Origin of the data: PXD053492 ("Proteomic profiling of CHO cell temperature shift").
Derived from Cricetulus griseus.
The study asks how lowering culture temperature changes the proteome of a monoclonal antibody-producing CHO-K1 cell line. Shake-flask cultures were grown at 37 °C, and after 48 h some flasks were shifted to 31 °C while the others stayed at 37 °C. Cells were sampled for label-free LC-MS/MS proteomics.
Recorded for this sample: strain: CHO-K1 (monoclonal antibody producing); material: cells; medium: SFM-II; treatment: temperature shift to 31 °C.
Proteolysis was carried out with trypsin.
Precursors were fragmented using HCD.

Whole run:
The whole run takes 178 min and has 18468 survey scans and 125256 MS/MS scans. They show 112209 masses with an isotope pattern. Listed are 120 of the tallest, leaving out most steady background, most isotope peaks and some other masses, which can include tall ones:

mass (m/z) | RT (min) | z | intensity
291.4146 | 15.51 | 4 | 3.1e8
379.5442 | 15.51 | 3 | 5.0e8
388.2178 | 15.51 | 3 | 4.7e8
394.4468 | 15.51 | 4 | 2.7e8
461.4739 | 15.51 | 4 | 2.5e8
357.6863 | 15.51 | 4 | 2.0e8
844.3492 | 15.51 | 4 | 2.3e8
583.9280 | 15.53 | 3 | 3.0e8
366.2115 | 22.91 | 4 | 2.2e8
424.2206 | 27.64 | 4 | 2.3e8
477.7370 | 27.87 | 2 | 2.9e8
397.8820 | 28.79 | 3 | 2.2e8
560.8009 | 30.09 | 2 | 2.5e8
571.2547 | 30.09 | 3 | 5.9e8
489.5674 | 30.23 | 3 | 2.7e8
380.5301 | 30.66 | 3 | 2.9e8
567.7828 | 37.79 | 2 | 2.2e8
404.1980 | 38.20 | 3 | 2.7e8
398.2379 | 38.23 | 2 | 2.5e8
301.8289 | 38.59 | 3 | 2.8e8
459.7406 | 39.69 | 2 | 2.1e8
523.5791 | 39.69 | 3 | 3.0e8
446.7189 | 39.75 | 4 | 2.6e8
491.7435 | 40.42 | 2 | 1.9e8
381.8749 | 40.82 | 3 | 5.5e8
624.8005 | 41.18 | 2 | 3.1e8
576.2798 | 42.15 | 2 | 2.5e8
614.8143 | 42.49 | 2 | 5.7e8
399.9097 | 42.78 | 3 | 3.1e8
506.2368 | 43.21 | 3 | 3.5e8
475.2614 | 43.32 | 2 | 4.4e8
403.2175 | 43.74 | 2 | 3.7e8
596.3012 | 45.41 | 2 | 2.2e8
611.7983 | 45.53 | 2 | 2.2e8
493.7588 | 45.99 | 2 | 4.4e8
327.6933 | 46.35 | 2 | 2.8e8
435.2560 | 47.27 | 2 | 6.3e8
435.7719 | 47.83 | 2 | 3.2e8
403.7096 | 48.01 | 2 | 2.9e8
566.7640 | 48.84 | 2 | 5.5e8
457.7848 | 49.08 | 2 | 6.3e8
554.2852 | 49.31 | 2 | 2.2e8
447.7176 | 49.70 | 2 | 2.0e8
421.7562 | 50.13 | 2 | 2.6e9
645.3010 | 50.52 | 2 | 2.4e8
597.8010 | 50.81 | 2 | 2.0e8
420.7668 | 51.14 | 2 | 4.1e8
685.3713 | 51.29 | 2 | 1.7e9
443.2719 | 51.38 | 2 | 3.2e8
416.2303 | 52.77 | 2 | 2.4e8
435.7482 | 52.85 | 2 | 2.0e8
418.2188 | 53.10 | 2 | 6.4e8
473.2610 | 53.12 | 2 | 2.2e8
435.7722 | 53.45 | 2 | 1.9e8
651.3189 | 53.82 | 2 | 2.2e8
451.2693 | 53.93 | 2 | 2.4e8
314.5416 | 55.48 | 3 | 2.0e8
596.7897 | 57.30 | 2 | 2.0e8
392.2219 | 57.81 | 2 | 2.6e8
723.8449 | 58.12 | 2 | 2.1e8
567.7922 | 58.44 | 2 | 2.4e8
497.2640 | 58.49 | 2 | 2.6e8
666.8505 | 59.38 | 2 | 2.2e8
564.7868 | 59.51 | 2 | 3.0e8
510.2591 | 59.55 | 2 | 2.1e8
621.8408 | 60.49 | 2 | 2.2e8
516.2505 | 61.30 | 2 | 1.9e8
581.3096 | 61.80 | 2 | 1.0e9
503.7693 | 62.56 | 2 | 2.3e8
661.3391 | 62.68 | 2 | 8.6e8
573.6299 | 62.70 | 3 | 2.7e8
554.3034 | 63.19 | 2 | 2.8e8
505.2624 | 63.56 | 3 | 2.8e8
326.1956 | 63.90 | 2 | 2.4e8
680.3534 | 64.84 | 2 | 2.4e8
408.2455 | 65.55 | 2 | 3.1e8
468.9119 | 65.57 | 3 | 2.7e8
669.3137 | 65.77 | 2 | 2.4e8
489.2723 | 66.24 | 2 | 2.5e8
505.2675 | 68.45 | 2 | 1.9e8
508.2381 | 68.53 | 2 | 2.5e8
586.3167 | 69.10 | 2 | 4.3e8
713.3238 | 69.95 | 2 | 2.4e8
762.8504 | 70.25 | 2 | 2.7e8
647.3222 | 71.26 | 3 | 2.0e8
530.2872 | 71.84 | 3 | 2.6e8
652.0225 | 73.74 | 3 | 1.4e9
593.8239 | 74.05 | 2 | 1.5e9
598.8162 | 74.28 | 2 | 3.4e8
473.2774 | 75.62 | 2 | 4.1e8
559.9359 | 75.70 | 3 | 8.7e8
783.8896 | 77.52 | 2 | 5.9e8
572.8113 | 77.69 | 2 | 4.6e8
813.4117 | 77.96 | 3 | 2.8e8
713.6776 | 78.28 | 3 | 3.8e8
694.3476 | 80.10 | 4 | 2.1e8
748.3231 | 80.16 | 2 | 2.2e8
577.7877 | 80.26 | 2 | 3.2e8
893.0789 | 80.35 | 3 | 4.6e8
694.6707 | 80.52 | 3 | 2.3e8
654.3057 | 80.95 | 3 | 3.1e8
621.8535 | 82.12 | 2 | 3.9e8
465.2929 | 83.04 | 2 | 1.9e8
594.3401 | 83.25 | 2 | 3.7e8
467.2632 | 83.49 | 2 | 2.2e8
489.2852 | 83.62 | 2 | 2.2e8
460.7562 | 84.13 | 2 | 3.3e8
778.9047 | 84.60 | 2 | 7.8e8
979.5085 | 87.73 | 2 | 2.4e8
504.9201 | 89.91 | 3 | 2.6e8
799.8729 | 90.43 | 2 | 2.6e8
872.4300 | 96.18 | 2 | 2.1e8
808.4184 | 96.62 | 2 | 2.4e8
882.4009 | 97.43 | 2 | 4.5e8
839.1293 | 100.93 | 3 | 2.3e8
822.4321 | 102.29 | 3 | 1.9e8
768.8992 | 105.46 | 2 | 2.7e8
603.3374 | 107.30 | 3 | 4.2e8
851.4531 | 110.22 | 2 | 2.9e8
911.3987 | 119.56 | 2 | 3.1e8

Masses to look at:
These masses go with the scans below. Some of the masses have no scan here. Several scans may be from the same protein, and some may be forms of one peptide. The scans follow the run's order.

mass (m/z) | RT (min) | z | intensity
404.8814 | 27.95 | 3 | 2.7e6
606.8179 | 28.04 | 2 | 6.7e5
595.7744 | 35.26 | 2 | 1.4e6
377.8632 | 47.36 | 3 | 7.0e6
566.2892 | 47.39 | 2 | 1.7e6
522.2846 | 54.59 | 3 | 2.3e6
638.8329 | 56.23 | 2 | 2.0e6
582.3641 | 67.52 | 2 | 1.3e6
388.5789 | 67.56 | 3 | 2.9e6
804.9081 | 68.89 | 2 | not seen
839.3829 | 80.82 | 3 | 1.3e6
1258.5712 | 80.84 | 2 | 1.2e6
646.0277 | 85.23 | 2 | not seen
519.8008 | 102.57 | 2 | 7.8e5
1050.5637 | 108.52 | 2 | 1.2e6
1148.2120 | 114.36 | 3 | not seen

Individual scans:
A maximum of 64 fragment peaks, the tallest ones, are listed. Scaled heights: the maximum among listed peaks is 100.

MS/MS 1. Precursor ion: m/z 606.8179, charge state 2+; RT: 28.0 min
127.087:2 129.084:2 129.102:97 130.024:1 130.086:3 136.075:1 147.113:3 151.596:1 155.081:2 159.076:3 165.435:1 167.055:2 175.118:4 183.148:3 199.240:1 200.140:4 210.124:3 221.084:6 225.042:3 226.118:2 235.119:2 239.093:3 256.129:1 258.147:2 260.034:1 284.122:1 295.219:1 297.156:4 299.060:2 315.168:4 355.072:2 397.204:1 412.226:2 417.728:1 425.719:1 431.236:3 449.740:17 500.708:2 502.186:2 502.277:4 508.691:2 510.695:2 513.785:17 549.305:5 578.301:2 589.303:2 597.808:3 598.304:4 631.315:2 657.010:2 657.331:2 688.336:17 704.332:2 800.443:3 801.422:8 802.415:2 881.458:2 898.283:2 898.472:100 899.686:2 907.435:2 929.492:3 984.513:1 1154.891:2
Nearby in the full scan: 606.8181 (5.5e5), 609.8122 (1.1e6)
Top candidate: DAKPLGEAGAAGR [secure, 99%]
Protein: Induced myeloid leukemia cell differentiation protein Mcl-1 homolog (Mcl1, A0A8C2MG79)
Fragment matches:
159.076 → a2
175.118 → y1
200.140 → int. AK
297.156 → b3-H2O
315.168 → b3
431.236 → y5
449.740 → y10 2+
502.277 → y6
513.785 → y11 2+
549.305 → y12 2+
597.808 → p-H2O 2+
598.304 → p-NH3 2+
631.315 → y7
688.336 → y8
801.422 → y9
898.472 → y10

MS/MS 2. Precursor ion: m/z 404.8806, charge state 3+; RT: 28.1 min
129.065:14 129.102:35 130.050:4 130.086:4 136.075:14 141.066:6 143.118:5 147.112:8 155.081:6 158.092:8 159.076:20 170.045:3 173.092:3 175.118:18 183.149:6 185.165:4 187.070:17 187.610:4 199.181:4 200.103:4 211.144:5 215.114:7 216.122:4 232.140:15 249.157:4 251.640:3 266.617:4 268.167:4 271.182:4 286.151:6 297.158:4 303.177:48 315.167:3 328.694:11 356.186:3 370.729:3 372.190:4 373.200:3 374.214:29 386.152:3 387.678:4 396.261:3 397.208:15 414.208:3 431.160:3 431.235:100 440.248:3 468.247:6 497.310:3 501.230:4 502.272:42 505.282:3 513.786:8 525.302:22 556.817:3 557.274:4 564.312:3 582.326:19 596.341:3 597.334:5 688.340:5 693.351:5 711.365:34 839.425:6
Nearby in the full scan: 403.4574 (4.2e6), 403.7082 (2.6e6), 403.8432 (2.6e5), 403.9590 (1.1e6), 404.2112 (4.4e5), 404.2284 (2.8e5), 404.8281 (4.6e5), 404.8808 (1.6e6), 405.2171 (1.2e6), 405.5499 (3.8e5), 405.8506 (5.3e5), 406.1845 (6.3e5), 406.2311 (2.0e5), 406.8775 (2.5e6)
The same neutral mass as scan 1, in a different charge state and at about the same time. Shared peaks include scan 1's b3, y1, y5, y6, y8 and y11 2+.
Top candidate: DAKPLGEAGAAGR [secure, 99%]
Protein: Induced myeloid leukemia cell differentiation protein Mcl-1 homolog (Mcl1, A0A8C2MG79)
Fragment matches:
129.065 → int. AG
158.092 → y1-NH3
159.076 → a2
175.118 → y1
183.149 → int. PL-CO
187.070 → b2
187.610 → y4 2+
200.103 → int. AGA
211.144 → int. PL
215.114 → y2-NH3
216.122 → y5 2+
232.140 → y2
251.640 → y6 2+
268.167 → int. PLG
286.151 → y3-NH3
297.158 → b3-H2O
303.177 → y3
315.167 → b3
356.186 → b7 2+
374.214 → y4
396.261 → int. KPLG
397.208 → int. PLGE
414.208 → y5-NH3
431.235 → y5
468.247 → int. PLGEA
497.310 → a5
502.272 → y6
513.786 → y11 2+
525.302 → b5
564.312 → b6-H2O
582.326 → b6
688.340 → y8
693.351 → b7-H2O
711.365 → b7
839.425 → b9

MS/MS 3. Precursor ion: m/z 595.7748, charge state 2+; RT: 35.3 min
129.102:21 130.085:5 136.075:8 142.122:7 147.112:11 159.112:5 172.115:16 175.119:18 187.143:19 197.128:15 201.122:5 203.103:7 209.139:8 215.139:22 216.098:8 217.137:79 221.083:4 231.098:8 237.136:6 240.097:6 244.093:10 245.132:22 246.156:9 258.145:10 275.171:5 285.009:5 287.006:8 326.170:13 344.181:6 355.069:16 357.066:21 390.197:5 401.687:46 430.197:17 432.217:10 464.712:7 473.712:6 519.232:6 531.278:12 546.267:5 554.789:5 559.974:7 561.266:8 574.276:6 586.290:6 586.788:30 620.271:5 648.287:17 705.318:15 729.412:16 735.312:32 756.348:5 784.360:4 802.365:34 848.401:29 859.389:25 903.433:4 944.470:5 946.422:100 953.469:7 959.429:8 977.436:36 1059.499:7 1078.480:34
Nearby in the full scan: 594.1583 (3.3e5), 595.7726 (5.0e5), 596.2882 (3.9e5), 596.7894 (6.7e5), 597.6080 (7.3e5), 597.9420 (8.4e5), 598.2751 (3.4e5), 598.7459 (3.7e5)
Top candidate: MLSGPGSEGEAR [secure, 99%]
Protein: Chromatin assembly factor 1 subunit B (Chaf1b, A0A9J7G1Q4)
Fragment matches:
175.119 → y1
201.122 → int. LS
217.137 → a2
245.132 → b2
246.156 → y2
258.145 → int. LSG
401.687 → y8 2+
430.197 → y9 2+
432.217 → y4
464.712 → y10-H2O 2+
473.712 → y10 2+
561.266 → y5
648.287 → y6
705.318 → y7
784.360 → y8-H2O
802.365 → y8
859.389 → y9
946.422 → y10
1059.499 → y11
Probable co-eluting peptide: ITELSEEDQK [z=2] - y1 147.112, b2 215.139, y2 275.171, b3 344.181, y3 390.197, y6 735.312, y7 848.401, y8 977.436

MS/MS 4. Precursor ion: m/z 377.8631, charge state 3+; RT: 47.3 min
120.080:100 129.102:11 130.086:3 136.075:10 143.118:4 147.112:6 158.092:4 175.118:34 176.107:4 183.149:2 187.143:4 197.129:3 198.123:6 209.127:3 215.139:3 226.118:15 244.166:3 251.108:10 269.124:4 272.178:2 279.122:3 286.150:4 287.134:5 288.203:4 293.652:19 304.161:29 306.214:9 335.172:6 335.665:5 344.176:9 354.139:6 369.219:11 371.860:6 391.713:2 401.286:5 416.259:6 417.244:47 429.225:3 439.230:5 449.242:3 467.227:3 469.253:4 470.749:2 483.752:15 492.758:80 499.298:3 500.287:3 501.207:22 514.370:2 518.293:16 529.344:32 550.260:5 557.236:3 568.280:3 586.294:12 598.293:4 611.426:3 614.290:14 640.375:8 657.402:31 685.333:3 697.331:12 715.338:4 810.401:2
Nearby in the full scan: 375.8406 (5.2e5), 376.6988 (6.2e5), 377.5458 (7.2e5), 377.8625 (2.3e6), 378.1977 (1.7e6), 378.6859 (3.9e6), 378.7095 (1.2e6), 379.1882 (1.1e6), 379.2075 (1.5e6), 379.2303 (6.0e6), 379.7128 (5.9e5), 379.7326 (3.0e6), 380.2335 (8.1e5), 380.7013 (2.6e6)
Top candidate: EMKPQTIER [secure, 99%]
Protein: RNA binding motif protein 44 (A0A8C2QCJ0)
Fragment matches:
158.092 → y1-NH3
175.118 → y1
209.127 → y3 2+
286.150 → y2-H2O
287.134 → y2-NH3
304.161 → y2
371.860 → p-H2O 3+
417.244 → y3
500.287 → y4-H2O
518.293 → y4
614.290 → b5
697.331 → b6-H2O
715.338 → b6

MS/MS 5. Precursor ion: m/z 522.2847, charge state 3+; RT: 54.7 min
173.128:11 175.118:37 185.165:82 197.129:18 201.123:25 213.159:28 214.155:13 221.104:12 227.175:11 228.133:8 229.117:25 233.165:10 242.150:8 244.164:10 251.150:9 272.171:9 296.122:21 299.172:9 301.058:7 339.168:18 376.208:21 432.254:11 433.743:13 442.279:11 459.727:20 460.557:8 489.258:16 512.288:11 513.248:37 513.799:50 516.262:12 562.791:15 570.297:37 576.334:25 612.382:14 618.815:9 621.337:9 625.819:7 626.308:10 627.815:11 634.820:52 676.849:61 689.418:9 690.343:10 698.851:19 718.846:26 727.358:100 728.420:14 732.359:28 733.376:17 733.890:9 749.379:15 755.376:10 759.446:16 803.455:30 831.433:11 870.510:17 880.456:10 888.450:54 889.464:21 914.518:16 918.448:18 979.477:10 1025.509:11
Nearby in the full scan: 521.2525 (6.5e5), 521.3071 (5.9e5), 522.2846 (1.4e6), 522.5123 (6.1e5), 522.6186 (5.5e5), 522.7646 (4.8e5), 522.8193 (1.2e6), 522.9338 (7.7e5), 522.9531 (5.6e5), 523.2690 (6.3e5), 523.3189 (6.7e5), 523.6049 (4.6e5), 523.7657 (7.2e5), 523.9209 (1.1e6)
Top candidate: VIVEVHGVGQDVASR [secure, 99%]
Protein: Phosphoinositide phospholipase C (Plcd1, A0A8C2M9P5)
Fragment matches:
175.118 → y1
185.165 → a2
213.159 → b2
432.254 → y4
489.258 → y14 3+
562.791 → y11 2+
676.849 → y13 2+
732.359 → y7
831.433 → y8
888.450 → y9
1025.509 → y10

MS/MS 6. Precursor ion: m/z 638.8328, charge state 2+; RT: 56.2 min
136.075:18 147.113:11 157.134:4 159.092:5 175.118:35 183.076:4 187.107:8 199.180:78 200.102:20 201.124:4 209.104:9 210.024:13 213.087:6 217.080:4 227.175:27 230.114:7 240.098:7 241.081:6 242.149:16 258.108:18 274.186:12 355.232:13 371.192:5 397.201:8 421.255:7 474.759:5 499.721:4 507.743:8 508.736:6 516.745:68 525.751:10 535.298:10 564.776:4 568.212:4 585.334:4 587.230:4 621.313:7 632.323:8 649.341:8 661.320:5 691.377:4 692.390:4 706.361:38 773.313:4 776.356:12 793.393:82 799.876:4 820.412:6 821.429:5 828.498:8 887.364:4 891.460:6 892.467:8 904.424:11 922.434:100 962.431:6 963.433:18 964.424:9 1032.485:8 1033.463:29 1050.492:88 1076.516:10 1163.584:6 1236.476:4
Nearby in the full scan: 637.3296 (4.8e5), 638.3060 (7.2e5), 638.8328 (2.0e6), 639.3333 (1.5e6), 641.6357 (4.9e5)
Top candidate: LLQESGNNFVR [secure, 99%]
Protein: Phosphoinositide phospholipase C (Plcd1, A0A8C2M9P5)
Fragment matches:
175.118 → y1
199.180 → a2
217.080 → int. ES
227.175 → b2
230.114 → int. QE-CO
240.098 → int. QE-H2O
242.149 → int. LQ
258.108 → int. QE
274.186 → y2
355.232 → b3
371.192 → int. LQE
397.201 → y7 2+
421.255 → y3
516.745 → y9-H2O 2+
525.751 → y9 2+
535.298 → y4
649.341 → y5
706.361 → y6
793.393 → y7
904.424 → y8-H2O
922.434 → y8
1032.485 → y9-H2O
1033.463 → y9-NH3
1050.492 → y9
1163.584 → y10

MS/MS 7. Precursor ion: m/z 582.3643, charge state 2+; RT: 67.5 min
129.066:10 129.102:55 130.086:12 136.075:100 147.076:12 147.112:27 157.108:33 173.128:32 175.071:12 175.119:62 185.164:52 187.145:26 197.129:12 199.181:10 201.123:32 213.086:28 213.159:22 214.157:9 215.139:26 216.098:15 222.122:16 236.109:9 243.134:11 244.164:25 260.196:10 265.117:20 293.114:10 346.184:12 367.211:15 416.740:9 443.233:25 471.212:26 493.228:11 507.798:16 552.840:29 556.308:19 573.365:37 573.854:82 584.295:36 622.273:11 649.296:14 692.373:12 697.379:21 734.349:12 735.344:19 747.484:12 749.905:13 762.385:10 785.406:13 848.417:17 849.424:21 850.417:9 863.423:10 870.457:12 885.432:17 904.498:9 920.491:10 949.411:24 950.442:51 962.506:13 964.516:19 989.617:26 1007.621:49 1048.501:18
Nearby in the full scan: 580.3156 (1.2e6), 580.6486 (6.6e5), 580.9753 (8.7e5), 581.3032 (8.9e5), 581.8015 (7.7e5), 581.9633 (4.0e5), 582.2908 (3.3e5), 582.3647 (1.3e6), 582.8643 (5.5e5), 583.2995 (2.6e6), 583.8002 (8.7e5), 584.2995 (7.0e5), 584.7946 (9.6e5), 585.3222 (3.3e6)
Top candidate: RPAVLPLLER [probable, 90%]
Protein: Induced myeloid leukemia cell differentiation protein Mcl-1 homolog (Mcl1, A0A8C2MG79)
Fragment matches:
157.108 → y1-H2O
175.119 → y1
573.365 → p-H2O 2+
573.854 → p-NH3 2+
747.484 → b7
989.617 → b9
1007.621 → y9

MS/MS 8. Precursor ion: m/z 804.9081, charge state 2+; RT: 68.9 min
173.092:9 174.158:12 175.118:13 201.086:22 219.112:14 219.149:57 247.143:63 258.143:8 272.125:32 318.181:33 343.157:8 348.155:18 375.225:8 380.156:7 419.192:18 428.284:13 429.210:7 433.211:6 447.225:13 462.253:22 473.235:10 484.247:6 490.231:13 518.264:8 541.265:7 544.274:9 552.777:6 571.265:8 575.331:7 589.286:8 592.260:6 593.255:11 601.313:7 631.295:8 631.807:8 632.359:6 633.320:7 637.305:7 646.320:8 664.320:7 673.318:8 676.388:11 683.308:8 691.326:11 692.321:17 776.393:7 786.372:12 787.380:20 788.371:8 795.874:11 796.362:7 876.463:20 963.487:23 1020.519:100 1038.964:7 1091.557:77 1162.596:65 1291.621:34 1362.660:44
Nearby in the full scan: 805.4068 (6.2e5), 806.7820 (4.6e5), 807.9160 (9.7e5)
Top candidate: VFAEAAGSAETLSVEK [secure, 99%]
Protein: Phosphoinositide phospholipase C (Plcd1, A0A8C2M9P5)
Fragment matches:
173.092 → int. AE-CO
201.086 → int. AE
219.112 → int. FA
219.149 → a2
247.143 → b2
258.143 → y2-H2O
272.125 → int. AEA
318.181 → b3
348.155 → int. FAE
375.225 → y3
419.192 → int. FAEA
429.210 → b4-H2O
447.225 → b4
462.253 → y4
518.264 → b5
575.331 → y5
637.305 → y13-H2O 2+
646.320 → b7
673.318 → y14-NH3 2+
676.388 → y6
786.372 → b9-H2O
876.463 → y8
963.487 → y9
1020.519 → y10
1091.557 → y11
1162.596 → y12
1291.621 → y13
1362.660 → y14

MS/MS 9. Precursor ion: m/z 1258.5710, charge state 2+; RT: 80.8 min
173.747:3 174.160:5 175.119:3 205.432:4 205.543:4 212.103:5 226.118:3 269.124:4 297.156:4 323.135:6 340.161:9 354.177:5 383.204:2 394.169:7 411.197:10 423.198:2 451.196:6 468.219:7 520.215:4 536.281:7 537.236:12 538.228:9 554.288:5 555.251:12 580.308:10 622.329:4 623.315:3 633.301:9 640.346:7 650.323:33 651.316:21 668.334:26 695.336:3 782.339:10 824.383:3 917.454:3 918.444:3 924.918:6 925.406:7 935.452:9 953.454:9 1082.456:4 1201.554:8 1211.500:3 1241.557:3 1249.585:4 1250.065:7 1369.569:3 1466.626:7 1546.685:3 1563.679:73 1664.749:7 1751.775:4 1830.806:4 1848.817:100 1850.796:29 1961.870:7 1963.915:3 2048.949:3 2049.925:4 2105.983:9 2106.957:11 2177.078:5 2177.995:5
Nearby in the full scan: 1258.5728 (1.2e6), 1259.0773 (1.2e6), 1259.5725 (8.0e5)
Top candidate: NPGAAGSLPSTPPSAEEEEDELYR [secure, 99%]
Protein: Induced myeloid leukemia cell differentiation protein Mcl-1 homolog (Mcl1, A0A8C2MG79)
Fragment matches:
175.119 → y1
212.103 → b2
226.118 → int. PGA
269.124 → b3
297.156 → int. PGAA
323.135 → b4-NH3
340.161 → b4
354.177 → int. PGAAG
383.204 → a5
394.169 → b5-NH3
411.197 → b5
451.196 → b6-NH3
468.219 → b6
537.236 → b7-H2O
538.228 → b7-NH3
555.251 → b7
580.308 → y4
650.323 → b8-H2O
651.316 → b8-NH3
668.334 → b8
695.336 → y5
782.339 → y13 2+
824.383 → y6
924.918 → y16 2+
935.452 → b11-H2O
953.454 → b11
1082.456 → y8
1201.554 → y23 2+
1211.500 → y9
1249.585 → p-H2O 2+
1250.065 → p-NH3 2+
1369.569 → y11
1466.626 → y12
1546.685 → b17-NH3
1563.679 → y13
1664.749 → y14
1751.775 → y15
1830.806 → y16-H2O
1848.817 → y16
1961.870 → y17
2048.949 → y18
2105.983 → y19

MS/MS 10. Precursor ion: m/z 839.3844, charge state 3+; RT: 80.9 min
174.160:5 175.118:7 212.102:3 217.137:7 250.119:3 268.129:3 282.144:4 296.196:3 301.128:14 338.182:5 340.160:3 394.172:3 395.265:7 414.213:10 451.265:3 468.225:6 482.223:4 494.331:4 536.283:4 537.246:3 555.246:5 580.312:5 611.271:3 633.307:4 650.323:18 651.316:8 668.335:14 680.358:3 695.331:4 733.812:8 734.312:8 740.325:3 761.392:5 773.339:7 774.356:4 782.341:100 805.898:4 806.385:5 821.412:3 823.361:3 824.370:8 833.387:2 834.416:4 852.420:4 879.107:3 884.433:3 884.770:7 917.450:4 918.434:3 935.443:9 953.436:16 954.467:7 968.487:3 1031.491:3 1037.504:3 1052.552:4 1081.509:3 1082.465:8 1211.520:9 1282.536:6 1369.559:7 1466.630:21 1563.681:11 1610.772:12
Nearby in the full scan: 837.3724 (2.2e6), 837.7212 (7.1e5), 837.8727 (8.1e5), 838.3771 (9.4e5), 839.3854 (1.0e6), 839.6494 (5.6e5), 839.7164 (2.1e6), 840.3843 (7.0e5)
Same neutral mass as scan 9, in a different charge state and at about the same time. The peaks in common include scan 9's y5, y6, y8, y9, y11, y12, y13 and y13 2+.
Top candidate: NPGAAGSLPSTPPSAEEEEDELYR [secure, 99%]
Protein: Induced myeloid leukemia cell differentiation protein Mcl-1 homolog (Mcl1, A0A8C2MG79)
Fragment matches:
175.118 → y1
212.102 → b2
282.144 → y4-NH3 2+
338.182 → y2
340.160 → b4
394.172 → b5-NH3
451.265 → y3
468.225 → b6
482.223 → int. PPSAE
537.246 → b7-H2O
555.246 → b7
580.312 → y4
650.323 → b8-H2O
651.316 → b8-NH3
668.335 → b8
695.331 → y5
733.812 → y12 2+
734.312 → y12 2+ isotope
773.339 → y13-H2O 2+
782.341 → y13 2+
824.370 → y6
833.387 → p-H2O 3+
834.416 → b10-H2O
852.420 → b10
935.443 → b11-H2O
953.436 → y7
1082.465 → y8
1211.520 → y9
1282.536 → y10
1369.559 → y11
1466.630 → y12
1563.681 → y13

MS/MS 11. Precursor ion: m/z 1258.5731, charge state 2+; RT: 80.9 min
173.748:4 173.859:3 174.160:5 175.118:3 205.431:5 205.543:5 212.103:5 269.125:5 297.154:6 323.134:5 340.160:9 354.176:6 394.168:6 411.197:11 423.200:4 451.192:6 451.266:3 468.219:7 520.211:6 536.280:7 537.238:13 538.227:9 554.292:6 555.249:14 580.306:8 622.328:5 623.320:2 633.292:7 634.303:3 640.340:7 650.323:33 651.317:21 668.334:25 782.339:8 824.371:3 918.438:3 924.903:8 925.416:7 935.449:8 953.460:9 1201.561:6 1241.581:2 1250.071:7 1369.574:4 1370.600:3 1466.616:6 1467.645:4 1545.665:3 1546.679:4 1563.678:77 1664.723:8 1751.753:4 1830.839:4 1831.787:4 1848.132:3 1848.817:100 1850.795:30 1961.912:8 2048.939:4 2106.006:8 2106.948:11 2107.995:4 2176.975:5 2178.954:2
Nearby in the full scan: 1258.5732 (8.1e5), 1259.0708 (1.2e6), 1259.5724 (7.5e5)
The same neutral mass as scan 10, at another charge and at about the same time. Recurring here: scan 10's y1, y3, y4, y6, y11, y12, y13 and y13 2+.
Top candidate: NPGAAGSLPSTPPSAEEEEDELYR [secure, 99%]
Protein: Induced myeloid leukemia cell differentiation protein Mcl-1 homolog (Mcl1, A0A8C2MG79)
Fragment matches:
175.118 → y1
212.103 → b2
269.125 → b3
297.154 → int. PGAA
323.134 → b4-NH3
340.160 → b4
354.176 → int. PGAAG
394.168 → b5-NH3
411.197 → b5
451.192 → b6-NH3
451.266 → y3
468.219 → b6
537.238 → b7-H2O
538.227 → b7-NH3
555.249 → b7
580.306 → y4
640.340 → a8
650.323 → b8-H2O
651.317 → b8-NH3
668.334 → b8
782.339 → y13 2+
824.371 → y6
924.903 → y16 2+
935.449 → b11-H2O
953.460 → b11
1201.561 → y23 2+
1250.071 → p-NH3 2+
1369.574 → y11
1466.616 → y12
1545.665 → y13-H2O
1546.679 → b17-NH3
1563.678 → y13
1664.723 → y14
1751.753 → y15
1831.787 → y16-NH3
1848.817 → y16
1961.912 → y17
2048.939 → y18
2176.975 → y20
2178.954 → b22

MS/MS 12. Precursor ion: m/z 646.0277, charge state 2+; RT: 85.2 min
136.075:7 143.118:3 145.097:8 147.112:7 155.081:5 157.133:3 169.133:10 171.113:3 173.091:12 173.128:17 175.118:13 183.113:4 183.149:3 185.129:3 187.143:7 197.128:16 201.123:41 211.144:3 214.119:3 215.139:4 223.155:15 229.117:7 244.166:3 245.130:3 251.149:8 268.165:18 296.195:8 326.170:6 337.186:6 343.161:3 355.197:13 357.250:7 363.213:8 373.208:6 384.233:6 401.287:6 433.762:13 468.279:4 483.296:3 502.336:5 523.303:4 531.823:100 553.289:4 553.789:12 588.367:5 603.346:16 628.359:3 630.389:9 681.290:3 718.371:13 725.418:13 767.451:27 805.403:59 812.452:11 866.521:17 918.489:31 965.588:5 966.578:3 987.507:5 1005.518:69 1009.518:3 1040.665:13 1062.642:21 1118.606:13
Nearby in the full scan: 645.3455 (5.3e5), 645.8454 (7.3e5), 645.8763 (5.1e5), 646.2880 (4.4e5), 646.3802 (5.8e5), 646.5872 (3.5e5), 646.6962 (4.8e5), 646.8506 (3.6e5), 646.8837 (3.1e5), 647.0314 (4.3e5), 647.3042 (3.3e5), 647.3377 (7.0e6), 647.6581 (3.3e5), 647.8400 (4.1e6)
Top candidate: unknown
Part of the spectrum fits: ATISLSDSDLLR [z=2] - b2 173.091, y1 175.118, b4 373.208, y3 401.287, y5 603.346, y6 718.371, y7 805.403, y8 918.489, y9 1005.518, y10 1118.606

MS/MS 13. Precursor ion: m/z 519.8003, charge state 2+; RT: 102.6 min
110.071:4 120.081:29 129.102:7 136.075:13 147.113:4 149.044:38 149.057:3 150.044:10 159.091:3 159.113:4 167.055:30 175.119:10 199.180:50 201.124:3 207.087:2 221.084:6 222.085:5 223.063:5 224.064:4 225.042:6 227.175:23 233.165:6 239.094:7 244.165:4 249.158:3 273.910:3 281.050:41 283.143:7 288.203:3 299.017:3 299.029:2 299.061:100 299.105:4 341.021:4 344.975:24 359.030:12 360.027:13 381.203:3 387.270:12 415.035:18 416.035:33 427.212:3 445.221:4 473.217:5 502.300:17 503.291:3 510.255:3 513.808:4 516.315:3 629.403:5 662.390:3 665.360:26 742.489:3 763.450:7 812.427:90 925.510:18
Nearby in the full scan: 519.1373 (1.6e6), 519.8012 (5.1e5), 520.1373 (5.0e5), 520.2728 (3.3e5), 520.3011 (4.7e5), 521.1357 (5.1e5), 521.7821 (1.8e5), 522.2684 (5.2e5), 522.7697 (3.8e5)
Top candidate: ILFYDVLR [secure, 99%]
Protein: Phosphoinositide phospholipase C (Plcd1, A0A8C2M9P5)
Fragment matches:
120.081 → F immonium
136.075 → Y immonium
175.119 → y1
199.180 → a2
227.175 → b2
288.203 → y2
387.270 → y3
502.300 → y4
665.360 → y5
812.427 → y6
925.510 → y7

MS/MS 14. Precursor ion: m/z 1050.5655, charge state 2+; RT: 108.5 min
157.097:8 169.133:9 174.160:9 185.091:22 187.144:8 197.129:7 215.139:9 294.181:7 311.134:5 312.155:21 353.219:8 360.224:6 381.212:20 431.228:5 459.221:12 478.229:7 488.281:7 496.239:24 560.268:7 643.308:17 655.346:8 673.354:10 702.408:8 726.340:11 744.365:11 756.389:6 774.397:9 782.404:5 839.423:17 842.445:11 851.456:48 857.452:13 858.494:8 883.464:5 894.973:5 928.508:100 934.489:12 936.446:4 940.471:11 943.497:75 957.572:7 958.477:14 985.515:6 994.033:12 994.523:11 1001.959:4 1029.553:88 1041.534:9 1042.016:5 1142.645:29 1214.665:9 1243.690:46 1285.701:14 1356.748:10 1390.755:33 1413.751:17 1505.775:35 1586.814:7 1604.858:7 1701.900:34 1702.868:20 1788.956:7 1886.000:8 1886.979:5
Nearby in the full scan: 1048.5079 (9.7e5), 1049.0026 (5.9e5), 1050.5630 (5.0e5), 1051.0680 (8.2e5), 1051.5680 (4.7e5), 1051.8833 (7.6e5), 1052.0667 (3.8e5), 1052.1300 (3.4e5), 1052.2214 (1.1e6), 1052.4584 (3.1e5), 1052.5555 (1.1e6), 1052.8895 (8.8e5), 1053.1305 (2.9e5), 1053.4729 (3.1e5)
Top candidate: LTPSPVDFTITPETLQNVK [secure, 99%]
Protein: Vacuolar protein sorting-associated protein 26C (Vps26c, A0A8C2M4M6)
Fragment matches:
157.097 → int. PS-CO
185.091 → int. PS
187.144 → a2
197.129 → b2-H2O
215.139 → b2
294.181 → b3-H2O
312.155 → int. PVD
360.224 → y3
381.212 → b4-H2O
459.221 → int. PVDF
488.281 → y4
496.239 → int. PSPVD
560.268 → int. PVDFT
643.308 → int. PSPVDF
673.354 → int. PVDFTI
702.408 → y6
839.423 → b8-H2O
842.445 → y15-H2O 2+
851.456 → y15 2+
857.452 → b8
894.973 → y16 2+
928.508 → y8
934.489 → y17-H2O 2+
940.471 → b9-H2O
943.497 → y17 2+
958.477 → b9
985.515 → y18-NH3 2+
994.033 → y18 2+
1029.553 → y9
1142.645 → y10
1243.690 → y11
1390.755 → y12
1505.775 → y13
1604.858 → y14
1701.900 → y15
1788.956 → y16
1886.000 → y17
Probable co-eluting peptide: EQAADTEAAQEVTQLLVER [z=2] - y8 957.572, y10 1214.665, y11 1285.701, y12 1356.748

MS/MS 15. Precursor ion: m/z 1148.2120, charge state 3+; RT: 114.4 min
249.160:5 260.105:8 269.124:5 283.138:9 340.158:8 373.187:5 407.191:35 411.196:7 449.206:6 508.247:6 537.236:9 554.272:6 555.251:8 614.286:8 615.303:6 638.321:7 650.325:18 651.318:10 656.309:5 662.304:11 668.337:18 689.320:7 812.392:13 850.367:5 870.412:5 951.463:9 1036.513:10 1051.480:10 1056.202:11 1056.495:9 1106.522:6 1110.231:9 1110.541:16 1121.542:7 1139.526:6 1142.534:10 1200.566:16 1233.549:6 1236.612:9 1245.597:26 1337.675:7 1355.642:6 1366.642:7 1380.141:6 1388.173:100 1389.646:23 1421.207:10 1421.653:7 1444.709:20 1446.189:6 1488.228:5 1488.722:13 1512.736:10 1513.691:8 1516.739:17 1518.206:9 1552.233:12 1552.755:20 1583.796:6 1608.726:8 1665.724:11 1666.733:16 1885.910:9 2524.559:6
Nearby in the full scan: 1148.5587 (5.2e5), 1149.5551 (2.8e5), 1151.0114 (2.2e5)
Against scan 11, this peptide measures about 926.48 Da heavier. Recurring here: scan 11's b3, b4, b5, b7 and b8. Shifted by that mass, divided by the ion's charge: that scan's y13 2+ to 1245.597 (y21 2+ here), y16 2+ to 1388.173 (y24 2+ here).
Top candidate: NPGAAGSLPSTPPSAEEEEDELYRQSLEIISR [uncertain, 60%]
Protein: Induced myeloid leukemia cell differentiation protein Mcl-1 homolog (Mcl1, A0A8C2MG79), if the peptide is right
Fragment matches:
269.124 → b3
340.158 → b4
411.196 → b5
537.236 → b7-H2O
555.251 → b7
650.325 → b8-H2O
651.318 → b8-NH3
668.337 → b8
1139.526 → y19-H2O 2+
1142.534 → p-NH3 3+
1236.612 → y21-H2O 2+
1245.597 → y21 2+
1388.173 → y24 2+
1444.709 → y25 2+
1488.228 → y26 2+
1488.722 → y26 2+ isotope
1516.739 → y27 2+
1552.233 → y28 2+

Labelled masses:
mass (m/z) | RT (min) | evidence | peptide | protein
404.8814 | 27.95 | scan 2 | DAKPLGEAGAAGR | Mcl1
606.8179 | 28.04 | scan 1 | DAKPLGEAGAAGR | Mcl1
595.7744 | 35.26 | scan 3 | MLSGPGSEGEAR | Chaf1b
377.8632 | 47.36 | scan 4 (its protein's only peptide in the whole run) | EMKPQTIER | RNA binding motif protein 44 (A0A8C2QCJ0) (rests on one peptide)
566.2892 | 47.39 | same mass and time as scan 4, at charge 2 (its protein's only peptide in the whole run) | EMKPQTIER | RNA binding motif protein 44 (A0A8C2QCJ0) (rests on one peptide)
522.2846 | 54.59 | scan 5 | VIVEVHGVGQDVASR | Plcd1
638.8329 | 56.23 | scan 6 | LLQESGNNFVR | Plcd1
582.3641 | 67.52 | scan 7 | RPAVLPLLER | Mcl1
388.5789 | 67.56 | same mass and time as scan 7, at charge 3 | RPAVLPLLER | Mcl1
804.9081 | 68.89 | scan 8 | VFAEAAGSAETLSVEK | Plcd1
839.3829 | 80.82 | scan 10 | NPGAAGSLPSTPPSAEEEEDELYR | Mcl1
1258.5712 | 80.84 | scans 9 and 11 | NPGAAGSLPSTPPSAEEEEDELYR | Mcl1
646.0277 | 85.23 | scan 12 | unassigned | -
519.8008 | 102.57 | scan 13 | ILFYDVLR | Plcd1
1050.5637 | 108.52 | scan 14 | LTPSPVDFTITPETLQNVK | Vps26c
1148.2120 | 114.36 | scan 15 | NPGAAGSLPSTPPSAEEEEDELYRQSLEIISR (uncertain) | Mcl1, if the peptide is right

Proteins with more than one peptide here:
- Scans 1, 2, 7, 9, 10 and 11: 3 peptides of Induced myeloid leukemia cell differentiation protein Mcl-1 homolog (Mcl1, A0A8C2MG79). These scans cover residues 126-135, 143-166 and 185-197 of its 340 residues. Scan 15 may belong here too.
- Scans 5, 6, 8 and 13: 4 peptides of Phosphoinositide phospholipase C (Plcd1, A0A8C2M9P5). These scans cover residues 217-232, 364-371, 531-541 and 656-670 of its 756 residues.